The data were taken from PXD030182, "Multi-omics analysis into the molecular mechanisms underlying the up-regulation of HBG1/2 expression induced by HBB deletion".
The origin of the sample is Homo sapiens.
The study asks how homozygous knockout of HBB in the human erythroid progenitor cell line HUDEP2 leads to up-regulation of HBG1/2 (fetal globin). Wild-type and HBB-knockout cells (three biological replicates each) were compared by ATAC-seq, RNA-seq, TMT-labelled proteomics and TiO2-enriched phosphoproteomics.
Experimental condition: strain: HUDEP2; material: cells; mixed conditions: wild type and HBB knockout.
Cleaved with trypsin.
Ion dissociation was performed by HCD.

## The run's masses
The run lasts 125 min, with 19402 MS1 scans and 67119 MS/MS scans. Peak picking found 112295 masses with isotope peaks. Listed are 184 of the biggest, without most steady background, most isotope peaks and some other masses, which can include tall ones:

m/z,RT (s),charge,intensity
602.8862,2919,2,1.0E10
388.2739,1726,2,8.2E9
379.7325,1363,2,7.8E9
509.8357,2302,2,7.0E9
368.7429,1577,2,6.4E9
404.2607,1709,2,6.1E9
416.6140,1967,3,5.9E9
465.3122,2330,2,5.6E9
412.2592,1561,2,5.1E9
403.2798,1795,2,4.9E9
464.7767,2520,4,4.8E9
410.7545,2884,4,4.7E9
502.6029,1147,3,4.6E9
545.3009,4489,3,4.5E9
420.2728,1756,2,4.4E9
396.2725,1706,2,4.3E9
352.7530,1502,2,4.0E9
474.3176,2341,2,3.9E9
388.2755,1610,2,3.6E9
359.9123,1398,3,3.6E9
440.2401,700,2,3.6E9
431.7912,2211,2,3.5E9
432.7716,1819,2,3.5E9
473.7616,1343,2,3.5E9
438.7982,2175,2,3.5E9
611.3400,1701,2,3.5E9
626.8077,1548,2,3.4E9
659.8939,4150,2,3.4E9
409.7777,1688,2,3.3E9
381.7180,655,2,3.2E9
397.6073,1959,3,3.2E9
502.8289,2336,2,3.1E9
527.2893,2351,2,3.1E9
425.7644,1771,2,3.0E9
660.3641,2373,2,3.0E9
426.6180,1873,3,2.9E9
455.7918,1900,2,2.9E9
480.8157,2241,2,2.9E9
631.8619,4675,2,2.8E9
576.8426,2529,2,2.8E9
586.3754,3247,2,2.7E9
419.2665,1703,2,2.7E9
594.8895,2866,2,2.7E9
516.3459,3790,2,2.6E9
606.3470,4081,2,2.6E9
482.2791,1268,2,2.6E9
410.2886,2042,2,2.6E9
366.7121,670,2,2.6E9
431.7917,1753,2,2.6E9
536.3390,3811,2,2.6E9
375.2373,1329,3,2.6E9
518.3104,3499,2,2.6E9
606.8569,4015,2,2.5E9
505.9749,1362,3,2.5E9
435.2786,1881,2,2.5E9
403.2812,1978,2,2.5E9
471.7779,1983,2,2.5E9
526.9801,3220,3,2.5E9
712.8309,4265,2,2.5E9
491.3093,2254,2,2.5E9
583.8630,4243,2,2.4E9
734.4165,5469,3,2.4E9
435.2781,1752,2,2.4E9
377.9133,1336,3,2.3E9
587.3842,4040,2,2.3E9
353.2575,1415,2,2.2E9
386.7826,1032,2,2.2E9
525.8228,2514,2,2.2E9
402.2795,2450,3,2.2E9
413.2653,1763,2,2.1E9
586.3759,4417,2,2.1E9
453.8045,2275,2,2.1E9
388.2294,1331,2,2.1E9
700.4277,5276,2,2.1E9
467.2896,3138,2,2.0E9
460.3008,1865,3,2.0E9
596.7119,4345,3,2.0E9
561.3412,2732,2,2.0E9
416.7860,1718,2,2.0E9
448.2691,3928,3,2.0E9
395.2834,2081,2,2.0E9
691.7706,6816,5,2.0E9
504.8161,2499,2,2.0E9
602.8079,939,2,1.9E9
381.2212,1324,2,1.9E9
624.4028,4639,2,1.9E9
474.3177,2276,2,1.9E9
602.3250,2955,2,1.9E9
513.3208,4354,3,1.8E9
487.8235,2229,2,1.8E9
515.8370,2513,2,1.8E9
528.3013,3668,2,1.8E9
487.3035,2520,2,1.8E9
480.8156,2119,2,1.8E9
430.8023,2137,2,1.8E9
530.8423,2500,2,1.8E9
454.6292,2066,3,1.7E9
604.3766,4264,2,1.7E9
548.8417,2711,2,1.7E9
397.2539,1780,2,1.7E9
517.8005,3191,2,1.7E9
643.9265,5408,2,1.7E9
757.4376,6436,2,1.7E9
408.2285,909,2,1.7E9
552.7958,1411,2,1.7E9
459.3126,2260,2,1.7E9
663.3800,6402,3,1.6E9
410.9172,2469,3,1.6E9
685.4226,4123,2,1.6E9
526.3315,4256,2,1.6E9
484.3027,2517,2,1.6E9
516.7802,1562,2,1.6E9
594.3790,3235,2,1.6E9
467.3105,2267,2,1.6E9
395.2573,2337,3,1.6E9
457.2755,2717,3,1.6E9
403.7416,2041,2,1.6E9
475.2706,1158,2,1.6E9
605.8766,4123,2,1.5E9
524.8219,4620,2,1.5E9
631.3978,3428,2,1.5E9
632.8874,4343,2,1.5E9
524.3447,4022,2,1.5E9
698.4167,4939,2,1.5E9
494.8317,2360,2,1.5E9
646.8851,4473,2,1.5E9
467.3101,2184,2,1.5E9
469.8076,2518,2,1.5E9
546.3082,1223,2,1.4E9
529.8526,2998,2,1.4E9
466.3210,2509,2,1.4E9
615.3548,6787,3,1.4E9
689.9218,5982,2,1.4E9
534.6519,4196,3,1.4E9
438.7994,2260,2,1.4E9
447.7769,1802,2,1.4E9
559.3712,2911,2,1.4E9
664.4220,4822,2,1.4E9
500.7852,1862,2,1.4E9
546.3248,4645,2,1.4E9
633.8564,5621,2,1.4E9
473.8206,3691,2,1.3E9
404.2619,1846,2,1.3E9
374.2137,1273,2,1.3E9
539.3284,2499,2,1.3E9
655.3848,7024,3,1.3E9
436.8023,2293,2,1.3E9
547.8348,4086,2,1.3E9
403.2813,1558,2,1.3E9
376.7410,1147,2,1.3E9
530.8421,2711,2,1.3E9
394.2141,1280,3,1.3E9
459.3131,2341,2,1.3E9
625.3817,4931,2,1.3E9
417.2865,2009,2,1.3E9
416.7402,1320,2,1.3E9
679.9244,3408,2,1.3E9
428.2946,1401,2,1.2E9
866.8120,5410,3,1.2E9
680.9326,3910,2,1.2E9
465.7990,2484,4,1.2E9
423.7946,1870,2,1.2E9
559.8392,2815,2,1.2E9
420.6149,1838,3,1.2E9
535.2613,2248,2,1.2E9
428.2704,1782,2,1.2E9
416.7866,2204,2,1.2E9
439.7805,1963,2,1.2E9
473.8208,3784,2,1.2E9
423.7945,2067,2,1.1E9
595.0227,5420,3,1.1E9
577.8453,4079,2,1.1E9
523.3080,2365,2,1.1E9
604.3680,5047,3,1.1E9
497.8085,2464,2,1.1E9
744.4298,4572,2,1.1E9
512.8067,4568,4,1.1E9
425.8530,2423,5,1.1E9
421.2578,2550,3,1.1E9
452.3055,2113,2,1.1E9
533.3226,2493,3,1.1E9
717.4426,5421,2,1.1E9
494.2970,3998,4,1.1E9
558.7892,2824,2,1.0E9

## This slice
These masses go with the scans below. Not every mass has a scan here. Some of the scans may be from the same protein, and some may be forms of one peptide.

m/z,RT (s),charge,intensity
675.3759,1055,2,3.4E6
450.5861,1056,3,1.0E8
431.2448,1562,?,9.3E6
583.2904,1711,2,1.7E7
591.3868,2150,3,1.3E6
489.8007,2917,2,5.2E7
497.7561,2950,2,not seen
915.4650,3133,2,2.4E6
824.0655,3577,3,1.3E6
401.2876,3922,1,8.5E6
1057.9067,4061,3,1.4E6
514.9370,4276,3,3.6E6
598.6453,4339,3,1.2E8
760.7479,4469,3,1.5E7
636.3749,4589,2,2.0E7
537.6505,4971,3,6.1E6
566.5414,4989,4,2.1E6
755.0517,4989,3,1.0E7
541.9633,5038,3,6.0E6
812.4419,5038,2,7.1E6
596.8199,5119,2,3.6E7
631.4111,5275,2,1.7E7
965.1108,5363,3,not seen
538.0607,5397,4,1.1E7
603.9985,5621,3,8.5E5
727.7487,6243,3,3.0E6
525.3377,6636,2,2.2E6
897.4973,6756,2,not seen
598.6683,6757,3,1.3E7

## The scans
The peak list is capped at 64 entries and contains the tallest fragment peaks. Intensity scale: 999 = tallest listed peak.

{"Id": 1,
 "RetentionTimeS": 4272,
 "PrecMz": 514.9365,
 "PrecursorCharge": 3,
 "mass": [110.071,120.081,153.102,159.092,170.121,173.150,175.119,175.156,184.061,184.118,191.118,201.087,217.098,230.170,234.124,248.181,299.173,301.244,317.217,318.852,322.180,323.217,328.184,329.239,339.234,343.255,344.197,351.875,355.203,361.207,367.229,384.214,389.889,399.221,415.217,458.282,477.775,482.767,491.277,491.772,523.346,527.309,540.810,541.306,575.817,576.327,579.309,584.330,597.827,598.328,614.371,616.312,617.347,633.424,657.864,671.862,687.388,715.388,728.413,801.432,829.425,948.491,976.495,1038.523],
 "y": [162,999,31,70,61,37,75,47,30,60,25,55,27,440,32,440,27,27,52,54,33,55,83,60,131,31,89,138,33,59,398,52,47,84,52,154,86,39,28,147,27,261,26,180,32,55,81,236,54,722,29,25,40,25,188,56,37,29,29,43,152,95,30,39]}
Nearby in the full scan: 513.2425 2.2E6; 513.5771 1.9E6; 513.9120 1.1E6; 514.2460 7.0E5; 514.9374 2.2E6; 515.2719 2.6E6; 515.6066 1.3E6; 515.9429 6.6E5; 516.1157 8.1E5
Candidates: no reliable match

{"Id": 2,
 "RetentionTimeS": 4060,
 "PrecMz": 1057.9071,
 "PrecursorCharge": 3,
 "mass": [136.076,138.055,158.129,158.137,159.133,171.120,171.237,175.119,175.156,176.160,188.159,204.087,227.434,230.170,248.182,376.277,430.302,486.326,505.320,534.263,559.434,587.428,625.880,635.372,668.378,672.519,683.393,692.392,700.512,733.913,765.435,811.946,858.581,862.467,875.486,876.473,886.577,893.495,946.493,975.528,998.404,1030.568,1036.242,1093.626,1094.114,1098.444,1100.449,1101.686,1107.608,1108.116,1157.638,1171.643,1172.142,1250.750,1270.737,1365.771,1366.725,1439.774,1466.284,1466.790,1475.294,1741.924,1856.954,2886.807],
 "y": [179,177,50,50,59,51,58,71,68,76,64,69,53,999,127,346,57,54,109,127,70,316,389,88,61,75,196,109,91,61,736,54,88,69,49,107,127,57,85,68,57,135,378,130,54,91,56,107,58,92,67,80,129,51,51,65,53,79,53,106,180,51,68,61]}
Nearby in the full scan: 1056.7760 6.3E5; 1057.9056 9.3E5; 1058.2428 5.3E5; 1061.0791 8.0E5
Candidates:
* (+229.16)-K(+229.16)LGEM(+15.99)WNNTAADDK(+229.16)QPYEK(+229.16) as its M+1 isotope	90%
From: High mobility group protein B1 (HMGB1, P09429)
Assigned peaks:
Y immonium 136.076
intact tag 230.170
y1 376.277
y2 505.320
a1 559.434
b1 587.428
y6^2 625.880
y3 668.378
a2 672.519
y7^2 683.393
b2 700.512
y4 765.435
y10^2 811.946
a4 858.581
y11^2 862.467
y5-H2O 875.486
y5-NH3 876.473
b4 886.577
y5 893.495
p-CH4SO^3 1036.242
y6 1250.750
y7 1365.771
b12-CH4SO 1741.924
b13-CH4SO 1856.954

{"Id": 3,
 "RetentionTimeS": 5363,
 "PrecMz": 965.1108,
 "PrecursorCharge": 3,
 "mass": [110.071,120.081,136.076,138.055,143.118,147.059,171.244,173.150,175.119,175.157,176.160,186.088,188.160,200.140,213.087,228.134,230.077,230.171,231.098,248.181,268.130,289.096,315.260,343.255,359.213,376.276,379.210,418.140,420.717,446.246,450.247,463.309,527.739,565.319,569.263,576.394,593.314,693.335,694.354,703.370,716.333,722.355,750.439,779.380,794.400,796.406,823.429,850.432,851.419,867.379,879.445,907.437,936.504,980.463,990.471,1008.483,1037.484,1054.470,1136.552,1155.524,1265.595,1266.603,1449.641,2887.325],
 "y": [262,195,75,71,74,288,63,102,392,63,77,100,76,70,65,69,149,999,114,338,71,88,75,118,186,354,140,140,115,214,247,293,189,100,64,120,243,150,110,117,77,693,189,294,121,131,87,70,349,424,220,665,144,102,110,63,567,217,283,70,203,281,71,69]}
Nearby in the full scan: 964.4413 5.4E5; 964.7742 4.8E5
Candidates:
* [+229.1629]-ESFEGQM[+15.9949]TEDNIEVGIC[+71.0371]NEAGFR as its M+2 isotope	90%
From: Proteasome subunit alpha type-2 (PSMA2, P25787)
Assigned peaks:
F immonium 120.081
y1 175.119
internal GQ 186.088
internal NI-CO 200.140
internal TE-H2O 213.087
internal NI 228.134
internal DN 230.077
intact tag 230.171
internal TE 231.098
internal C[+71.0371]N 289.096
b1 359.213
y3 379.210
internal C[+71.0371]NE 418.140
b2 446.246
y4 450.247
a3 565.319
b3 593.314
y6 693.335
b4 722.355
b5 779.380
y7 867.379
a6 879.445
b6 907.437
y8 980.463
b7-CH4SO 990.471
y9 1037.484
b7 1054.470
y10 1136.552
b8 1155.524
y11 1265.595
y11 13C 1266.603
b11-CH4SO 1449.641

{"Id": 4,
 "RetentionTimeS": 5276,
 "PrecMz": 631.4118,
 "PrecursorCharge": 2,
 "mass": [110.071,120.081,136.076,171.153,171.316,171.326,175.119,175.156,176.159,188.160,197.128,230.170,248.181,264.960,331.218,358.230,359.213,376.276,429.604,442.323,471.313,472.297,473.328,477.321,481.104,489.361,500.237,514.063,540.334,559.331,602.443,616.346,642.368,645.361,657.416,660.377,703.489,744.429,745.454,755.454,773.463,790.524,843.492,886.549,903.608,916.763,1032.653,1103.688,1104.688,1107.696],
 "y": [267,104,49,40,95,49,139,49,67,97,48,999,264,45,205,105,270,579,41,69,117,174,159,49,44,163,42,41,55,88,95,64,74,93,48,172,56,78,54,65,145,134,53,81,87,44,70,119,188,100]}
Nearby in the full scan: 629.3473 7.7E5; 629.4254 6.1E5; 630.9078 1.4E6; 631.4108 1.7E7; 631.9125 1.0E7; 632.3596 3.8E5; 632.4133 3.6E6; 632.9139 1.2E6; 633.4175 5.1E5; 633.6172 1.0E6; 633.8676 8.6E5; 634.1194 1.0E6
Candidates:
* (+229.16)-ELSTLLK(+229.16)	99%
From: Arf-GAP with SH3 domain, ANK repeat and PH domain-containing protein 1 (ASAP1, Q9ULH1)
Assigned peaks:
intact tag 230.170
a1 331.218
b1 359.213
y1 376.276
b2 472.297
y2 489.361
b3 559.331
y3 602.443
b4-H2O 642.368
b4 660.377
y4 703.489
b5-H2O 755.454
b5 773.463
y5 790.524
b6 886.549
y6 903.608

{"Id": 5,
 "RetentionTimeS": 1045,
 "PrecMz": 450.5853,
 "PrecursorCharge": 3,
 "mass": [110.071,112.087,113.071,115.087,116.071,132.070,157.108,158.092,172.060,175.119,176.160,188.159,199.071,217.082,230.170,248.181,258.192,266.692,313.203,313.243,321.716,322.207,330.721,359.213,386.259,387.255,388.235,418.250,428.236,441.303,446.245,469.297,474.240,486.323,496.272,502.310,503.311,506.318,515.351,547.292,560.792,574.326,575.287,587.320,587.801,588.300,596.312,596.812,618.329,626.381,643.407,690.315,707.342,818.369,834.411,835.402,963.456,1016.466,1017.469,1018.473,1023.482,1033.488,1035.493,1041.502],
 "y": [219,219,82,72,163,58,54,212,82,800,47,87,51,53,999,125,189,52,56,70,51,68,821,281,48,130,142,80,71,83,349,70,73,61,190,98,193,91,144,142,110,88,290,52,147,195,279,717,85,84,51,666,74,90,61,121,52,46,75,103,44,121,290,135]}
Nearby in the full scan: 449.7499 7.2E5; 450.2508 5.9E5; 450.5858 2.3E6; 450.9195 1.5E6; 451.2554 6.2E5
Candidates:
* (+229.16)-ESEDQK(+229.16)R	99%
From: MICOS complex subunit MIC19 (CHCHD3, Q9NX63)
Assigned peaks:
R-NH3 immonium 112.087
y1-H2O 157.108
y1-NH3 158.092
y1 175.119
internal SE-H2O 199.071
internal SE 217.082
intact tag 230.170
y2^2 266.692
y3-NH3^2 322.207
y3^2 330.721
b1 359.213
y4^2 388.235
a2 418.250
b2-H2O 428.236
b2 446.245
internal QK(+229.16) 486.323
y6^2 496.272
y2-NH3 515.351
a3 547.292
b3 575.287
y3-NH3 643.407
b4 690.315
b5 818.369

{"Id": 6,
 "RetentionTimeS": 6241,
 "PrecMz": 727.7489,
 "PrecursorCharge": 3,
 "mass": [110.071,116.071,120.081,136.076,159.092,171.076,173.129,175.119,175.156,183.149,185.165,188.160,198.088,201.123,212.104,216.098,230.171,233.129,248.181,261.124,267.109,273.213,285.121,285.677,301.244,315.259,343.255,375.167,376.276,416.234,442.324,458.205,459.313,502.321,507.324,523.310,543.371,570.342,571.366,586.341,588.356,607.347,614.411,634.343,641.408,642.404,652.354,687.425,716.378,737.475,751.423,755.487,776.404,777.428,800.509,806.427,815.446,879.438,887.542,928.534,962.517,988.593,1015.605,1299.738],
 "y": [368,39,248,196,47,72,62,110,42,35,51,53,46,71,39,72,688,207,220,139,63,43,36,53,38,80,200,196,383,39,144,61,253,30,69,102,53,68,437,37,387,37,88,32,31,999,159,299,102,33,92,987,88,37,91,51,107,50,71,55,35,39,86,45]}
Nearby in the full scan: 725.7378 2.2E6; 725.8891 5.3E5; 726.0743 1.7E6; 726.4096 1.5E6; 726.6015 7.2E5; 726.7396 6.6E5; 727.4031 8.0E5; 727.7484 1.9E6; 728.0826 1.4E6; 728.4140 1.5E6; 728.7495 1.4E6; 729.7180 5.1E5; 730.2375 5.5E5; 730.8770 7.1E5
Candidates:
* (+229.16)-LVEALPYNTSLVEM(+15.99)K(+229.16)	99%
From: Tropomodulin-1 (TMOD1, P28289)
Assigned peaks:
Y immonium 136.076
internal SL-CO 173.129
internal NT-H2O 198.088
internal SL 201.123
internal NT 216.098
intact tag 230.171
internal PY-CO 233.129
internal PY 261.124
a1 315.259
b1 343.255
internal PYN 375.167
y1 376.276
b2 442.324
y2-CH4SO 459.313
y2 523.310
a3 543.371
b3 571.366
y3-CH4SO 588.356
a4 614.411
y3-H2O 634.343
b4 642.404
y3 652.354
y4-CH4SO 687.425
b5-H2O 737.475
y4 751.423
b5 755.487
y5-CH4SO 800.509
y6-CH4SO 887.542
y7-CH4SO 988.593
b7 1015.605

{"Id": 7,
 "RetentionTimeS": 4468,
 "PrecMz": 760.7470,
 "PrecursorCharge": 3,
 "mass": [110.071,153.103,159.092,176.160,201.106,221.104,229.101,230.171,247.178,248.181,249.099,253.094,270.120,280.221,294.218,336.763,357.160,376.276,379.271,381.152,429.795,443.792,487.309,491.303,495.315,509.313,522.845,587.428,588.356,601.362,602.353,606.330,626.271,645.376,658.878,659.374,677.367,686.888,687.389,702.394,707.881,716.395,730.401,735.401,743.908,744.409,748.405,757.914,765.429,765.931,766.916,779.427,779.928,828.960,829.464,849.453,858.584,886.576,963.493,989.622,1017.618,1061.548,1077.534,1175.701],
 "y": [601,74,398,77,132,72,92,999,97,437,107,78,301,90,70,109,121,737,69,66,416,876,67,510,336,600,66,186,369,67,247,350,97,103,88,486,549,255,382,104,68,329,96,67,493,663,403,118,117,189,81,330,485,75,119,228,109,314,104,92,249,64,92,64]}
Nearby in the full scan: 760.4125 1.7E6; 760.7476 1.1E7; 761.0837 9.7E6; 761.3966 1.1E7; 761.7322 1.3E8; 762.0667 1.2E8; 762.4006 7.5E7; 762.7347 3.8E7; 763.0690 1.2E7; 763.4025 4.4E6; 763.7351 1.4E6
Candidates:
* (+229.16)-K(+229.16)LGEMWNNTAADDK(+229.16)	99%
From: High mobility group protein B1 (HMGB1, P09429) (or a close relative)
Assigned peaks:
W immonium 159.092
intact tag 230.171
b1^2 294.218
y1 376.276
b3^2 379.271
b4^2 443.792
y2 491.303
b5^2 509.313
b1 587.428
b6^2 602.353
y3 606.330
b7^2 659.374
y4 677.367
b8-NH3^2 707.881
b8^2 716.395
y5-H2O 730.401
y5 748.405
b9-H2O^2 757.914
b9^2 766.916
y6 849.453
a4 858.584
b4 886.576
y7 963.493
a5 989.622
b5 1017.618
y8 1077.534

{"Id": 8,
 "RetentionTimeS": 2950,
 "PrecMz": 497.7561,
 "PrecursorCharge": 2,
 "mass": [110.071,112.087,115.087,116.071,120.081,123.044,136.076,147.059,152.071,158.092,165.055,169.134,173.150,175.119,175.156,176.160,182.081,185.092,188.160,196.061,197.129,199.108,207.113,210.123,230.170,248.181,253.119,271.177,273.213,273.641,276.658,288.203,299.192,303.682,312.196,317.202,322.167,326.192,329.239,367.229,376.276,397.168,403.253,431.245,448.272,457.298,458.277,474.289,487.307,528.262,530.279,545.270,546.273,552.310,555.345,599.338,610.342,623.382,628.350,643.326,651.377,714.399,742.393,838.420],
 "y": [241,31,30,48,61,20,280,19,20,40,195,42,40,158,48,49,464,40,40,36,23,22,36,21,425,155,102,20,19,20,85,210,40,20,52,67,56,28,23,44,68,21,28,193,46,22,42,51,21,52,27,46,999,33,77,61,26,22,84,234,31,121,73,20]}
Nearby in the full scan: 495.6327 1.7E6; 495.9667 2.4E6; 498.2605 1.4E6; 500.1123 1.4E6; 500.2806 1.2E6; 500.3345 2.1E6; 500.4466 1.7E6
Candidates:
* (+229.16)-SNDPVAY	99%
From: Tropomodulin-1 (TMOD1, P28289) (or a close relative)
Assigned peaks:
Y immonium 136.076
internal PV-CO 169.134
y1 182.081
internal PV 197.129
intact tag 230.170
y2 253.119
b1 317.202
a2 403.253
b2 431.245
b3-H2O 528.262
b3 546.273
b4 643.326
a5 714.399
b5 742.393

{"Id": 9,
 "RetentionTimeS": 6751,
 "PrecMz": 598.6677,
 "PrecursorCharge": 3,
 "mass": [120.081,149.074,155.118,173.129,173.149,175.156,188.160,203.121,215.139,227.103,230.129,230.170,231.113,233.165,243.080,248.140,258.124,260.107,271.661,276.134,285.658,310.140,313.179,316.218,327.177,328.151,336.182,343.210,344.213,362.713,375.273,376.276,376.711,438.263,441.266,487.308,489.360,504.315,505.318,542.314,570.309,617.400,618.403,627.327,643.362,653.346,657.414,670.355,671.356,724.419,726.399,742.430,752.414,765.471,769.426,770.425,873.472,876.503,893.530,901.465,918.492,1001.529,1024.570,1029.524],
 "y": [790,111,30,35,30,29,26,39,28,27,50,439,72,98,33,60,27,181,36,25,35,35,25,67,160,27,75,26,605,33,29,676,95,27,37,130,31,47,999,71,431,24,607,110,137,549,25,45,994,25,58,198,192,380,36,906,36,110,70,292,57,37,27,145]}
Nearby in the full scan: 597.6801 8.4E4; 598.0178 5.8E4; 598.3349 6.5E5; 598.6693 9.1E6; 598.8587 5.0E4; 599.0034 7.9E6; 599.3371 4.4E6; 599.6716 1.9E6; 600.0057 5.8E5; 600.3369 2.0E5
Candidates:
* (+229.16)-NPETVMQFLEK(+229.16)	99%
From: Mitochondrial intermediate peptidase (MIPEP, Q99797)
Assigned peaks:
F immonium 120.081
internal PE 227.103
intact tag 230.170
internal QF-CO 248.140
internal MQ 260.107
internal QF 276.134
internal PET-H2O 310.140
a1 316.218
internal PET 328.151
b1 344.213
y1 376.276
y5-H2O^2 438.263
b2 441.266
y2-H2O 487.308
y2 505.318
a3 542.314
b3 570.309
y3 618.403
a4 643.362
b4-H2O 653.346
b4 671.356
a5 742.430
b5-H2O 752.414
y4 765.471
b5 770.425
a6 873.472
y5-NH3 876.503
y5 893.530
b6 901.465
a7 1001.529
y6 1024.570
b7 1029.524

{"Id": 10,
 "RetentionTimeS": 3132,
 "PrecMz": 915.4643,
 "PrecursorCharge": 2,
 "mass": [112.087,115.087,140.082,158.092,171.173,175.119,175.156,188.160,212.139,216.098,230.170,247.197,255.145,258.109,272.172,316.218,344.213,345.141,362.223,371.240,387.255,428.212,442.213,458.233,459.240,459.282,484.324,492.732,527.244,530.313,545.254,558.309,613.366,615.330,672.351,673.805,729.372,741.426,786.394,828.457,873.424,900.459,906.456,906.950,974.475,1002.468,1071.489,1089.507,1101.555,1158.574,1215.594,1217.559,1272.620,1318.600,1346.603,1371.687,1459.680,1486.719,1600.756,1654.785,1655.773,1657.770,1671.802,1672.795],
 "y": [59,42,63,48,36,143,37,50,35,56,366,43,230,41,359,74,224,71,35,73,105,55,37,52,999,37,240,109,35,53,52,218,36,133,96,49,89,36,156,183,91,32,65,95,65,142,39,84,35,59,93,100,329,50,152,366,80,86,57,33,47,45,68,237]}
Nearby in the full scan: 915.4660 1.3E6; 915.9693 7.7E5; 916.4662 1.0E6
Candidates:
* (+229.16)-NDVGGGGSESQELVPR	99%
From: Smad nuclear-interacting protein 1 (SNIP1, Q8TAD8)
Assigned peaks:
R-NH3 immonium 112.087
y1-NH3 158.092
y1 175.119
internal SQ 216.098
intact tag 230.170
y2-NH3 255.145
internal QE 258.109
y2 272.172
a1 316.218
b1 344.213
internal ESQ 345.141
y3 371.240
b2-NH3 442.213
b2 459.240
y4 484.324
a3 530.313
b3 558.309
y5 613.366
b4 615.330
b5 672.351
b6 729.372
y6 741.426
b7 786.394
y7 828.457
b8 873.424
p-H2O^2 906.456
p-NH3^2 906.950
a9 974.475
b9 1002.468
b10-H2O 1071.489
b10 1089.507
y10 1101.555
y11 1158.574
y12 1215.594
b11 1217.559
y13 1272.620
a12 1318.600
b12 1346.603
y14 1371.687
b13 1459.680
y15 1486.719

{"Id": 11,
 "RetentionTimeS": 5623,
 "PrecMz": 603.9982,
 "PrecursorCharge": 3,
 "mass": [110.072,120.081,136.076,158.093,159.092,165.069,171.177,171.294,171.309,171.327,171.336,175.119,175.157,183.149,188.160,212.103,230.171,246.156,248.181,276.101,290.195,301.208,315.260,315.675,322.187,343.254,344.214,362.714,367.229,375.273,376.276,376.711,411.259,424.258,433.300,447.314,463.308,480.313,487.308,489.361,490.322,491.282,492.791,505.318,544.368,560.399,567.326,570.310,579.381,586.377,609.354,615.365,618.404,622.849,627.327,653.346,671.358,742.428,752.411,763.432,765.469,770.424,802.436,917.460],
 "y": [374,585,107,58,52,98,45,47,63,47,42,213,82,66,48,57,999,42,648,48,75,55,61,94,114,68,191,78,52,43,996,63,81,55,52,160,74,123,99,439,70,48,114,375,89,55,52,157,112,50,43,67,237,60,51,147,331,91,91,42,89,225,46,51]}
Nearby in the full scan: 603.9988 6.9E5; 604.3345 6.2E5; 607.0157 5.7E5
Relative to scan 9, the neutral mass is about 15.99 Da heavier. The peaks in common include that scan's b1, b3, b4, b5, y1, y2, y3 and y4. Moved by the same mass: that scan's b6 to 917.460.
Candidates:
* (+229.16)-NPETVM(+15.99)QFLEK(+229.16)	99%
From: Mitochondrial intermediate peptidase (MIPEP, Q99797)
Assigned peaks:
F immonium 120.081
intact tag 230.171
b1 344.214
y1 376.276
y2-H2O 487.308
y2 505.318
b3 570.310
y3 618.404
b4-H2O 653.346
b4 671.358
a5 742.428
b5-H2O 752.411
y4 765.469
b5 770.424
b6 917.460

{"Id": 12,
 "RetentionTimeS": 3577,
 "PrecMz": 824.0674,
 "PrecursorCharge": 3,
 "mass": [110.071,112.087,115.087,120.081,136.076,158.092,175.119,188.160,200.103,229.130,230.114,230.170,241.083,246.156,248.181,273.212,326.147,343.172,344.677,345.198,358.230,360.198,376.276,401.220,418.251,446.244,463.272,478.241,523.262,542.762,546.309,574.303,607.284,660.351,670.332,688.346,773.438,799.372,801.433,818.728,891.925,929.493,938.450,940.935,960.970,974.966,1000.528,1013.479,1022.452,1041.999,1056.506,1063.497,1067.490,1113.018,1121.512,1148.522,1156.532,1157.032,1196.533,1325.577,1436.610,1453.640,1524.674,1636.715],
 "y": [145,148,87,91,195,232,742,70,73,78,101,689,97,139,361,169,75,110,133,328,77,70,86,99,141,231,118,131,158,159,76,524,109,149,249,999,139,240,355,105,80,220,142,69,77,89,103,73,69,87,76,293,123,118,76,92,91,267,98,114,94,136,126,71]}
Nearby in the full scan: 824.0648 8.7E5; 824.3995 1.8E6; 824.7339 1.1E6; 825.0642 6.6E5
Candidates:
* (+229.16)-DTQNLQAQEEEREFYNAR	99%
From: Smad nuclear-interacting protein 1 (SNIP1, Q8TAD8)
Assigned peaks:
R-NH3 immonium 112.087
F immonium 120.081
Y immonium 136.076
y1-NH3 158.092
y1 175.119
internal QA 200.103
y2-NH3 229.130
internal TQ 230.114
intact tag 230.170
y2 246.156
y3-NH3 343.172
b1 345.198
y3 360.198
a2 418.251
b2 446.244
y7^2 478.241
y4 523.262
y8^2 542.762
a3 546.309
b3 574.303
y9^2 607.284
a4 660.351
y5 670.332
b4 688.346
a5 773.438
y6 799.372
b5 801.433
y14^2 891.925
b6 929.493
y7-NH3 938.450
b7 1000.528
y17^2 1063.497
y8-NH3 1067.490
b16^2 1113.018
y9-NH3 1196.533
y10-NH3 1325.577
y11-NH3 1453.640
y12-NH3 1524.674

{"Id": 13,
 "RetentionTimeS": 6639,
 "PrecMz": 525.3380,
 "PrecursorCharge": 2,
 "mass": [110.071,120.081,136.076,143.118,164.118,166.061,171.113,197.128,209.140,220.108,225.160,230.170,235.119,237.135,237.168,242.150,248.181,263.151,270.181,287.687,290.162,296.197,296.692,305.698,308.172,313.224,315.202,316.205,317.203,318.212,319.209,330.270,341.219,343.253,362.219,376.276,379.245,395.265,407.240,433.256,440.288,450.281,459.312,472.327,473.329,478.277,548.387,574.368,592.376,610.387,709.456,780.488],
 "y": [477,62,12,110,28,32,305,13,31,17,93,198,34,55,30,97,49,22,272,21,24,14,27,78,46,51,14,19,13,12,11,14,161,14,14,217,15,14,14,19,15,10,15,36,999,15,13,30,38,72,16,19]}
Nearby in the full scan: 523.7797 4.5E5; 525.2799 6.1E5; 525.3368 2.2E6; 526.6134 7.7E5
Candidates: unidentified

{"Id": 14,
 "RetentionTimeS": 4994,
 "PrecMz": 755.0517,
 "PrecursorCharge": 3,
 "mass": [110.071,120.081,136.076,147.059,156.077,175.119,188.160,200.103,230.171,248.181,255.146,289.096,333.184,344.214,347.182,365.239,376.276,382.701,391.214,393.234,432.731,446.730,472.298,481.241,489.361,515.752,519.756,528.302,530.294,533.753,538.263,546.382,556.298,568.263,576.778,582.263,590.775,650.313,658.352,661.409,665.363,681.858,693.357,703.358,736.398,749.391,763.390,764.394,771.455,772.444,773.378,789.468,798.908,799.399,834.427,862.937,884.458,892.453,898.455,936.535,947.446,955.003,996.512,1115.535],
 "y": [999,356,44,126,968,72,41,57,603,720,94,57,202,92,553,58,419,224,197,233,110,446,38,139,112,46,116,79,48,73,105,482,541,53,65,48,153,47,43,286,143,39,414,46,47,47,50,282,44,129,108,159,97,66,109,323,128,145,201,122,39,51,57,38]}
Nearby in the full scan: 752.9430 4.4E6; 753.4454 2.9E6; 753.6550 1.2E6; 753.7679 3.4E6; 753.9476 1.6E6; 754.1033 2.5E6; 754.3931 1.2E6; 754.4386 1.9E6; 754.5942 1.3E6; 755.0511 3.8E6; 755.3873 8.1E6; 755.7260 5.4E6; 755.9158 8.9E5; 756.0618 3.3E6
Candidates:
* [+229.1629]-YYHAQC[+71.0371]NFFQDGLK[+229.1629]	90%
From: Arf-GAP with SH3 domain, ANK repeat and PH domain-containing protein 1 (ASAP1, Q9ULH1)
Assigned peaks:
H immonium 110.071
F immonium 120.081
Y immonium 136.076
internal AQ 200.103
intact tag 230.171
internal C[+71.0371]N 289.096
b3^2 347.182
a1 365.239
y1 376.276
b4^2 382.701
b1 393.234
b5^2 446.730
y2 489.361
a2 528.302
b6^2 533.753
y3 546.382
b2 556.298
b7-NH3^2 582.263
b7^2 590.775
y4 661.409
a3 665.363
b3 693.357
a4 736.398
b4 764.394
y5-H2O 771.455
y5-NH3 772.444
y5 789.468
b5 892.453
y6 936.535

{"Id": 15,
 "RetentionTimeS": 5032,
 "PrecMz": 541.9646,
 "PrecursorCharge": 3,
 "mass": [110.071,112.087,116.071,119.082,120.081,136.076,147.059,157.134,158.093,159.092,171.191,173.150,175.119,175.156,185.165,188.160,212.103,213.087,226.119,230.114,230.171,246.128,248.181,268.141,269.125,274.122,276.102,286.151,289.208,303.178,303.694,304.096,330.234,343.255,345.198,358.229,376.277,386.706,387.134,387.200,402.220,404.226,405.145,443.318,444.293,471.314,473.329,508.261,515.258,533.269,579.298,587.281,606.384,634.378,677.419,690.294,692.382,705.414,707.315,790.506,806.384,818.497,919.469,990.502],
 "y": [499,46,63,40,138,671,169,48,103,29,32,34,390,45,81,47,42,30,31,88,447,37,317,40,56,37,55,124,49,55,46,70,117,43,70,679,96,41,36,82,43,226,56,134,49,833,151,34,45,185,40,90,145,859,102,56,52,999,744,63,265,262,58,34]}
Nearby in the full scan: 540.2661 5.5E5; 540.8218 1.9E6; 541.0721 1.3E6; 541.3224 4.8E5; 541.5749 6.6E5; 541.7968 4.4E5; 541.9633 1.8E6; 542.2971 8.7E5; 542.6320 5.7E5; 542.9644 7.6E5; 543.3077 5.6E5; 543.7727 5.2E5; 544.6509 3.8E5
Candidates:
* [+229.1629]-QLYALVC[+71.0371]ETQR	90%
From: 28S rRNA (cytosine-C(5))-methyltransferase (NSUN5, Q96P11)
Assigned peaks:
R-NH3 immonium 112.087
Y immonium 136.076
y1-NH3 158.093
y1 175.119
internal TQ-H2O 212.103
internal TQ 230.114
intact tag 230.171
internal VC[+71.0371]-CO 246.128
internal VC[+71.0371] 274.122
internal C[+71.0371]E-CO 276.102
y2-NH3 286.151
y2 303.178
internal C[+71.0371]E 304.096
a1 330.234
b1 358.229
internal C[+71.0371]ET-H2O 387.134
y3-NH3 387.200
y3 404.226
internal C[+71.0371]ET 405.145
a2 443.318
b2 471.314
y4-H2O 515.258
y4 533.269
a3 606.384
b3 634.378
a4 677.419
y5-NH3 690.294
b4 705.414
y5 707.315
a5 790.506
y6 806.384
b5 818.497
y7 919.469
y8 990.502

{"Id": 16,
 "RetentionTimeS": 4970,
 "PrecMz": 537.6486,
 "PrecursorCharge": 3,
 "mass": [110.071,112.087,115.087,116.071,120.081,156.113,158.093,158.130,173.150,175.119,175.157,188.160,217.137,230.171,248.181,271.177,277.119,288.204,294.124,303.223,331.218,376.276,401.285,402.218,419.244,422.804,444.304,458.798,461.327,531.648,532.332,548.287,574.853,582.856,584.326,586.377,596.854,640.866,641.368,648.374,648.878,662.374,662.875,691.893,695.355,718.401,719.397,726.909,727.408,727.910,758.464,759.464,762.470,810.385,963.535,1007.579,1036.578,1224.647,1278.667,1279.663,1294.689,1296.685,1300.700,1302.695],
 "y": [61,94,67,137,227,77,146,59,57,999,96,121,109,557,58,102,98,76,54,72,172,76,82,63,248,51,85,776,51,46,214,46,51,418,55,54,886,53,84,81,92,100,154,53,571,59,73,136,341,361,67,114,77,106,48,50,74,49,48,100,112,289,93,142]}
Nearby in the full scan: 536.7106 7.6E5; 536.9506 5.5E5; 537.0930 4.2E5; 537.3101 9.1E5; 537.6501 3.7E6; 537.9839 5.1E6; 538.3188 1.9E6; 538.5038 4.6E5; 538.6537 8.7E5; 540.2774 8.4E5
Candidates:
* (+229.16)-TLK(+229.16)DFEMIR	99%
From: Mitochondrial intermediate peptidase (MIPEP, Q99797)
Assigned peaks:
R-NH3 immonium 112.087
F immonium 120.081
y1-NH3 158.093
y1 175.119
intact tag 230.171
y2-NH3 271.177
internal FE 277.119
y2 288.204
a1 303.223
b1 331.218
b3^2 401.285
y3-NH3 402.218
y3 419.244
b2 444.304
b4^2 458.798
p-H2O^3 531.648
b5^2 532.332
y4 548.287
y7^2 584.326
internal LK(+229.16)D 586.377
b6^2 596.854
y8^2 640.866
b7^2 662.374
b7^2 13C 662.875
y5 695.355
y6 810.385

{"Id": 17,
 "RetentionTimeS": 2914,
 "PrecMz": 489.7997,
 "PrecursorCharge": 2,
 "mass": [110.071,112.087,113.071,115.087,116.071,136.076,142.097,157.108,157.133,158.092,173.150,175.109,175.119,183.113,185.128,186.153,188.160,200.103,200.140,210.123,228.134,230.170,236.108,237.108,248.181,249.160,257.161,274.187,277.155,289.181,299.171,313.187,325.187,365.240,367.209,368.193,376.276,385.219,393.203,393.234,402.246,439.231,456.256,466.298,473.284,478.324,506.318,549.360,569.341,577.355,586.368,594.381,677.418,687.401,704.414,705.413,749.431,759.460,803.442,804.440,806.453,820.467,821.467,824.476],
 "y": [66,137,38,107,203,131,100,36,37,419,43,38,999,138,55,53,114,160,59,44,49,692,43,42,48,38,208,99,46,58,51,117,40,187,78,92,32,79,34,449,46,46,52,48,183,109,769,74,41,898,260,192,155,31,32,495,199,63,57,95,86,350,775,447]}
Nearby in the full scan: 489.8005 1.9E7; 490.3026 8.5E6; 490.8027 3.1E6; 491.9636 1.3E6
Candidates: none found

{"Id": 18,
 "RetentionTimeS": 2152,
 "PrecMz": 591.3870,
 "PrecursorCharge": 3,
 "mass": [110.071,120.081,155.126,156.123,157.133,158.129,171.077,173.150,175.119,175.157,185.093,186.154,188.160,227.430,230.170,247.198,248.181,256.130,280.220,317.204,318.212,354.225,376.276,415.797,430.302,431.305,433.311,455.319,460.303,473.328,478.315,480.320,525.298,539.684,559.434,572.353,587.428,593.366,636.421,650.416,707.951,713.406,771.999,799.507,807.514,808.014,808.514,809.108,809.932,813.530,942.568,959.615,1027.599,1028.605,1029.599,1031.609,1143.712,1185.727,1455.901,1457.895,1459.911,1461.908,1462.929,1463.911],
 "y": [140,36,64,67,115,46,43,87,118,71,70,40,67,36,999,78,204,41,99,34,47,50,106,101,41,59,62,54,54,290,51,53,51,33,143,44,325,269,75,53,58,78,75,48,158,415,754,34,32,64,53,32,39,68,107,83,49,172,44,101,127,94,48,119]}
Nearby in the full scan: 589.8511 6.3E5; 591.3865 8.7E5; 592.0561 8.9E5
Candidates:
* (+229.16)-K(+229.16)PEEK(+229.16)PK(+229.16)	98%
From: Neurofilament heavy polypeptide (NEFH, P12036) (or a close relative)
Assigned peaks:
intact tag 230.170
y1 376.276
y3^2 415.797
y2-H2O 455.319
y2 473.328
y4^2 480.320
a1 559.434
b1 587.428
y6^2 593.366
b5^2 650.416
internal PEEK(+229.16) 713.406
b3 813.530
b4 942.568
y6 1185.727

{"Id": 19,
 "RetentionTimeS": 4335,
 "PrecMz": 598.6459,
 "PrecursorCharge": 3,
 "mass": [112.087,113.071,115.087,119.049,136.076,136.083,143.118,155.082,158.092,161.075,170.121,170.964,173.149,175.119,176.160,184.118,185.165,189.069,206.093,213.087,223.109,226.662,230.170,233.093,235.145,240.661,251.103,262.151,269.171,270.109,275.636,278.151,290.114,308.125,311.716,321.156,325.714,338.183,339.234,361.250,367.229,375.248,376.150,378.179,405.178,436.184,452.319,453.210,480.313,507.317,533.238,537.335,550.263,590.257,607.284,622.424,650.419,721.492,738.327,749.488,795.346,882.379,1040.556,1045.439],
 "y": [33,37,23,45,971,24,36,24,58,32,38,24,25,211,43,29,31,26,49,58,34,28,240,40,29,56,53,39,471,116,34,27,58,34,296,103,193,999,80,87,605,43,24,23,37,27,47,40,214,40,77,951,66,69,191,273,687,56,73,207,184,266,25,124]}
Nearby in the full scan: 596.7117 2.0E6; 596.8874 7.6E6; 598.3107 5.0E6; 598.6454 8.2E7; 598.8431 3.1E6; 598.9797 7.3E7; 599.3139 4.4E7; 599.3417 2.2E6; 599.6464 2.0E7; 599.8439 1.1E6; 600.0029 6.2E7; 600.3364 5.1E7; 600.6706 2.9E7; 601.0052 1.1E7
Candidates:
* (+229.16)-HIGLVYSGMGPDYR	99%
From: Proteasome subunit alpha type-2 (PSMA2, P25787)
Assigned peaks:
R-NH3 immonium 112.087
Y immonium 136.076
internal GP 155.082
y1-NH3 158.092
internal GM-CO 161.075
y1 175.119
b1^2 184.118
internal GM 189.069
internal PD 213.087
internal YS-CO 223.109
intact tag 230.170
internal YS-H2O 233.093
b2^2 240.661
internal YS 251.103
b3^2 269.171
internal GPD 270.109
y4^2 275.636
internal YSG-H2O 290.114
internal YSG 308.125
y2-NH3 321.156
b4^2 325.714
y2 338.183
a1 339.234
b1 367.229
b5^2 375.248
internal PDY 376.150
y3-NH3 436.184
a2 452.319
y3 453.210
b2 480.313
y4-NH3 533.238
b3 537.335
y4 550.263
y5-NH3 590.257
y5 607.284
a4 622.424
b4 650.419
a5 721.492
y6 738.327
b5 749.488
y7 795.346
y8 882.379
y9 1045.439

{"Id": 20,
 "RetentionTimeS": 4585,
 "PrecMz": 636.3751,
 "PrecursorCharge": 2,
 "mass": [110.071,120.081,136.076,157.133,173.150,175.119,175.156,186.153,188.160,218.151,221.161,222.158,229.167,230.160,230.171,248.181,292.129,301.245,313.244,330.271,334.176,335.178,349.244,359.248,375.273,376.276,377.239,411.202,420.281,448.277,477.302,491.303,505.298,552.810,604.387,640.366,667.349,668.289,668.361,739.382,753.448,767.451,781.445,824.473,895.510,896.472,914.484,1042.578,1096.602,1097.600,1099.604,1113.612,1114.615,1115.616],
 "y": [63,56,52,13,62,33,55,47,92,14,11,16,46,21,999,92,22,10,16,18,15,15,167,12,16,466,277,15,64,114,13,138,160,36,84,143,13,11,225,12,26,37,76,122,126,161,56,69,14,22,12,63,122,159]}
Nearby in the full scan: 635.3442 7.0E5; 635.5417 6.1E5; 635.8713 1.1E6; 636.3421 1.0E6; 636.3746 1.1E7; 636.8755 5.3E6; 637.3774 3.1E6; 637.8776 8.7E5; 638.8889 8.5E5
Candidates:
* (+229.16)-FAGYIDK(+229.16)	99%
From: Neurofilament heavy polypeptide (NEFH, P12036)
Assigned peaks:
F immonium 120.081
Y immonium 136.076
intact tag 230.171
internal AGY 292.129
internal GYI 334.176
a1 349.244
y1-NH3 359.248
y1 376.276
b1 377.239
a2 420.281
b2 448.277
a3 477.302
y2 491.303
b3 505.298
y3 604.387
a4 640.366
b4 668.361
a5 753.448
y4 767.451
b5 781.445
y5 824.473
y6 895.510
b6 896.472

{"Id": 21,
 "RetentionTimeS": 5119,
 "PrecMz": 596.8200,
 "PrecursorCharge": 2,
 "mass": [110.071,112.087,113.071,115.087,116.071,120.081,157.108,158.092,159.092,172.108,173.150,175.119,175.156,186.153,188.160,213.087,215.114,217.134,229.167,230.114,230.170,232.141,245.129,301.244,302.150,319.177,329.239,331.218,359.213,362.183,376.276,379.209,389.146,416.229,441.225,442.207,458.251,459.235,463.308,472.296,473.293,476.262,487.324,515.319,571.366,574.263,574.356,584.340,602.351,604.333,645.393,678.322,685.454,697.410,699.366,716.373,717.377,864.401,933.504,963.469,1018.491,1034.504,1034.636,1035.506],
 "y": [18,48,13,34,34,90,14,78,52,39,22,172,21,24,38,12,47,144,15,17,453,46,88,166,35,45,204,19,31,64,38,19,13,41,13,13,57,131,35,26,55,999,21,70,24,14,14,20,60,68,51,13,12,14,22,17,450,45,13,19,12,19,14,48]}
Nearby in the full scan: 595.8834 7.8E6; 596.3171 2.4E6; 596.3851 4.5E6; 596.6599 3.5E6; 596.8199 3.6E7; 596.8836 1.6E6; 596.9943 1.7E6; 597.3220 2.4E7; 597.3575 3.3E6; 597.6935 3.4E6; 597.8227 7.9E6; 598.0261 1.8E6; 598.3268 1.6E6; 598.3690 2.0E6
Candidates:
* (+229.16)-VWSDPFGR	99%
From: Small integral membrane protein 20 (SMIM20, Q8N5G0)
Assigned peaks:
R-NH3 immonium 112.087
F immonium 120.081
y1-H2O 157.108
y1-NH3 158.092
W immonium 159.092
y1 175.119
internal DP 213.087
y2-NH3 215.114
internal PF-CO 217.134
intact tag 230.170
y2 232.141
internal PF 245.129
a1 301.244
internal PFG 302.150
b1 329.239
y3-NH3 362.183
y3 379.209
internal WSD 389.146
y4-H2O 458.251
y4-NH3 459.235
y4 476.262
a2 487.324
b2 515.319
y5-NH3 574.263
a3 574.356
b3-H2O 584.340
b3 602.351
y6 678.322
b4-H2O 699.366
b4 717.377
y7 864.401

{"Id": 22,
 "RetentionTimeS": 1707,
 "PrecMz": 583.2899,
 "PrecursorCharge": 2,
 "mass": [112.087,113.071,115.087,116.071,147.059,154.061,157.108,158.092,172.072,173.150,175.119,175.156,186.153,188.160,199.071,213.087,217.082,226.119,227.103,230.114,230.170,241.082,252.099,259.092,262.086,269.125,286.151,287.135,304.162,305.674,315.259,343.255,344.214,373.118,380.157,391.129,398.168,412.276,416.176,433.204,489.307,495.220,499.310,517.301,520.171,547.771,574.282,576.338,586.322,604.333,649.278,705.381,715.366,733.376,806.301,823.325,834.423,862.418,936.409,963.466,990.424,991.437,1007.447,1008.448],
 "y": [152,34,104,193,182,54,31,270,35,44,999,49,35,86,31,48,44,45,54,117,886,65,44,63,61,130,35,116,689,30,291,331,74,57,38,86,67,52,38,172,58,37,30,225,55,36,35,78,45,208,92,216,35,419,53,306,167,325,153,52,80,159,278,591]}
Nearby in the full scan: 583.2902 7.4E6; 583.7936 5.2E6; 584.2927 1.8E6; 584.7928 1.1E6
Candidates:
* [+229.1629]-IC[+71.0371]SEEER	90%
From: MICOS complex subunit MIC19 (CHCHD3, Q9NX63)
Assigned peaks:
R-NH3 immonium 112.087
y1-H2O 157.108
y1-NH3 158.092
y1 175.119
internal SE-H2O 199.071
internal SE 217.082
intact tag 230.170
internal EE-H2O 241.082
internal EE 259.092
internal C[+71.0371]S 262.086
y2-H2O 286.151
y2-NH3 287.135
y2 304.162
a1 315.259
b1 343.255
internal C[+71.0371]SE-H2O 373.118
internal C[+71.0371]SE 391.129
y3-NH3 416.176
y3 433.204
a2 489.307
b2 517.301
internal C[+71.0371]SEE 520.171
p-H2O^2 574.282
a3 576.338
b3-H2O 586.322
b3 604.333
y5 649.278
a4 705.381
b4-H2O 715.366
b4 733.376
y6-NH3 806.301
y6 823.325
a5 834.423
b5 862.418

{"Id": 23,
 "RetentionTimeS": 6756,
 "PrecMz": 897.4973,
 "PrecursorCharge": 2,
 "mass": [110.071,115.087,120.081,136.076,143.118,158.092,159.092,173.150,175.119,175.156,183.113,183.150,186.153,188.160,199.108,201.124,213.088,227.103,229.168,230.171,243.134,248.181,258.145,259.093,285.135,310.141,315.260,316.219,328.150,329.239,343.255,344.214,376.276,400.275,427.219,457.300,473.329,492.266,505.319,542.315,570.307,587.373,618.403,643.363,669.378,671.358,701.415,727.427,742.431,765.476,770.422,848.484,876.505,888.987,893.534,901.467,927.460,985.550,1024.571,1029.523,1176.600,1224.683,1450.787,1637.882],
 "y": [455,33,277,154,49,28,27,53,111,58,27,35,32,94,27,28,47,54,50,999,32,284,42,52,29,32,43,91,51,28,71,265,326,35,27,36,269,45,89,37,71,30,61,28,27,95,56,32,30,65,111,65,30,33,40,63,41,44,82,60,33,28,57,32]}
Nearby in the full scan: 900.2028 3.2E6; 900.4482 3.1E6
Same neutral mass as scan 9, at another charge and at about the same time. The peaks in common include that scan's b6, b7, y1, y2, y3, y4, y5 and y6.
Candidates:
* (+229.16)-NPETVMQFLEK(+229.16)	99%
From: Mitochondrial intermediate peptidase (MIPEP, Q99797)
Assigned peaks:
F immonium 120.081
intact tag 230.171
internal PET-H2O 310.141
a1 316.219
internal PET 328.150
b1 344.214
y1 376.276
internal PETV 427.219
y2 505.319
a3 542.315
b3 570.307
y3 618.403
a4 643.363
b4 671.358
a5 742.431
y4 765.476
b5 770.422
y5-NH3 876.505
p-NH3^2 888.987
y5 893.534
b6 901.467
y6 1024.571
b7 1029.523
b8 1176.600
y8 1224.683
y10 1450.787

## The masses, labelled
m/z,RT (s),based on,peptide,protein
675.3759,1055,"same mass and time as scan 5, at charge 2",(+229.16)-ESEDQK(+229.16)R,CHCHD3
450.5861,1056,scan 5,(+229.16)-ESEDQK(+229.16)R,CHCHD3
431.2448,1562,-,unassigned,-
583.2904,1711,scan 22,[+229.1629]-IC[+71.0371]SEEER,CHCHD3
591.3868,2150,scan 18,(+229.16)-K(+229.16)PEEK(+229.16)PK(+229.16),NEFH (or a close relative)
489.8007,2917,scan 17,unassigned,-
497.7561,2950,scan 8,(+229.16)-SNDPVAY,TMOD1 (or a close relative)
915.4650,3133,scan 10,(+229.16)-NDVGGGGSESQELVPR,SNIP1
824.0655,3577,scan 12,(+229.16)-DTQNLQAQEEEREFYNAR,SNIP1
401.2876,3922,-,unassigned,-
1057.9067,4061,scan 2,(+229.16)-K(+229.16)LGEM(+15.99)WNNTAADDK(+229.16)QPYEK(+229.16) as its M+1 isotope,HMGB1
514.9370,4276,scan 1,unassigned,-
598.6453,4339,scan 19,(+229.16)-HIGLVYSGMGPDYR,PSMA2
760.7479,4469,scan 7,(+229.16)-K(+229.16)LGEMWNNTAADDK(+229.16),HMGB1 (or a close relative)
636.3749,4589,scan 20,(+229.16)-FAGYIDK(+229.16),NEFH
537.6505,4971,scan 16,(+229.16)-TLK(+229.16)DFEMIR,MIPEP
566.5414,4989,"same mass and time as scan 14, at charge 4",[+229.1629]-YYHAQC[+71.0371]NFFQDGLK[+229.1629],ASAP1
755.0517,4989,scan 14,[+229.1629]-YYHAQC[+71.0371]NFFQDGLK[+229.1629],ASAP1
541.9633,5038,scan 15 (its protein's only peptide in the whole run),[+229.1629]-QLYALVC[+71.0371]ETQR,NSUN5 (rests on one peptide)
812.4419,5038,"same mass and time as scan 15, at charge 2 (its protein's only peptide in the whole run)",[+229.1629]-QLYALVC[+71.0371]ETQR,NSUN5 (rests on one peptide)
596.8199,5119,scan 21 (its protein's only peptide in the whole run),(+229.16)-VWSDPFGR,SMIM20 (rests on one peptide)
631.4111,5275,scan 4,(+229.16)-ELSTLLK(+229.16),ASAP1
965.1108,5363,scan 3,[+229.1629]-ESFEGQM[+15.9949]TEDNIEVGIC[+71.0371]NEAGFR as its M+2 isotope,PSMA2
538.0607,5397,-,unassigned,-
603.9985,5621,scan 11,(+229.16)-NPETVM(+15.99)QFLEK(+229.16),MIPEP
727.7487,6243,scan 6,(+229.16)-LVEALPYNTSLVEM(+15.99)K(+229.16),TMOD1
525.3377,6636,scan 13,unassigned,-
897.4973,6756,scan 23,(+229.16)-NPETVMQFLEK(+229.16),MIPEP
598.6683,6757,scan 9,(+229.16)-NPETVMQFLEK(+229.16),MIPEP

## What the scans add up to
- Scans 2 and 7: 2 peptides of High mobility group protein B1 (HMGB1, P09429). These scans cover residues 128-146 of its 215 residues. 1 of the peptides could also come from a close relative.
- Scans 3 and 19: 2 peptides of Proteasome subunit alpha type-2 (PSMA2, P25787). These scans cover residues 71-84 and 197-219 of its 234 residues.
- Scans 4 and 14: 2 peptides of Arf-GAP with SH3 domain, ANK repeat and PH domain-containing protein 1 (ASAP1, Q9ULH1). These scans cover residues 127-133 and 243-256 of its 1129 residues.
- Scans 5 and 22: 2 peptides of MICOS complex subunit MIC19 (CHCHD3, Q9NX63). These scans cover residues 78-84 and 111-117 of its 227 residues.
- Scans 6 and 8: 2 peptides of Tropomodulin-1 (TMOD1, P28289). These scans cover residues 236-242 and 272-286 of its 359 residues. 1 of the peptides could also come from a close relative.
- Scans 9, 11, 16 and 23: 2 peptides of Mitochondrial intermediate peptidase (MIPEP, Q99797). These scans cover residues 313-323 and 332-340 of its 713 residues.
- Scans 10 and 12: 2 peptides of Smad nuclear-interacting protein 1 (SNIP1, Q8TAD8). These scans cover residues 168-185 and 193-208 of its 396 residues.
- Scans 18 and 20: 2 peptides of Neurofilament heavy polypeptide (NEFH, P12036). These scans cover residues 108-114 and 964-970 of its 1020 residues. 1 of the peptides could also come from a close relative.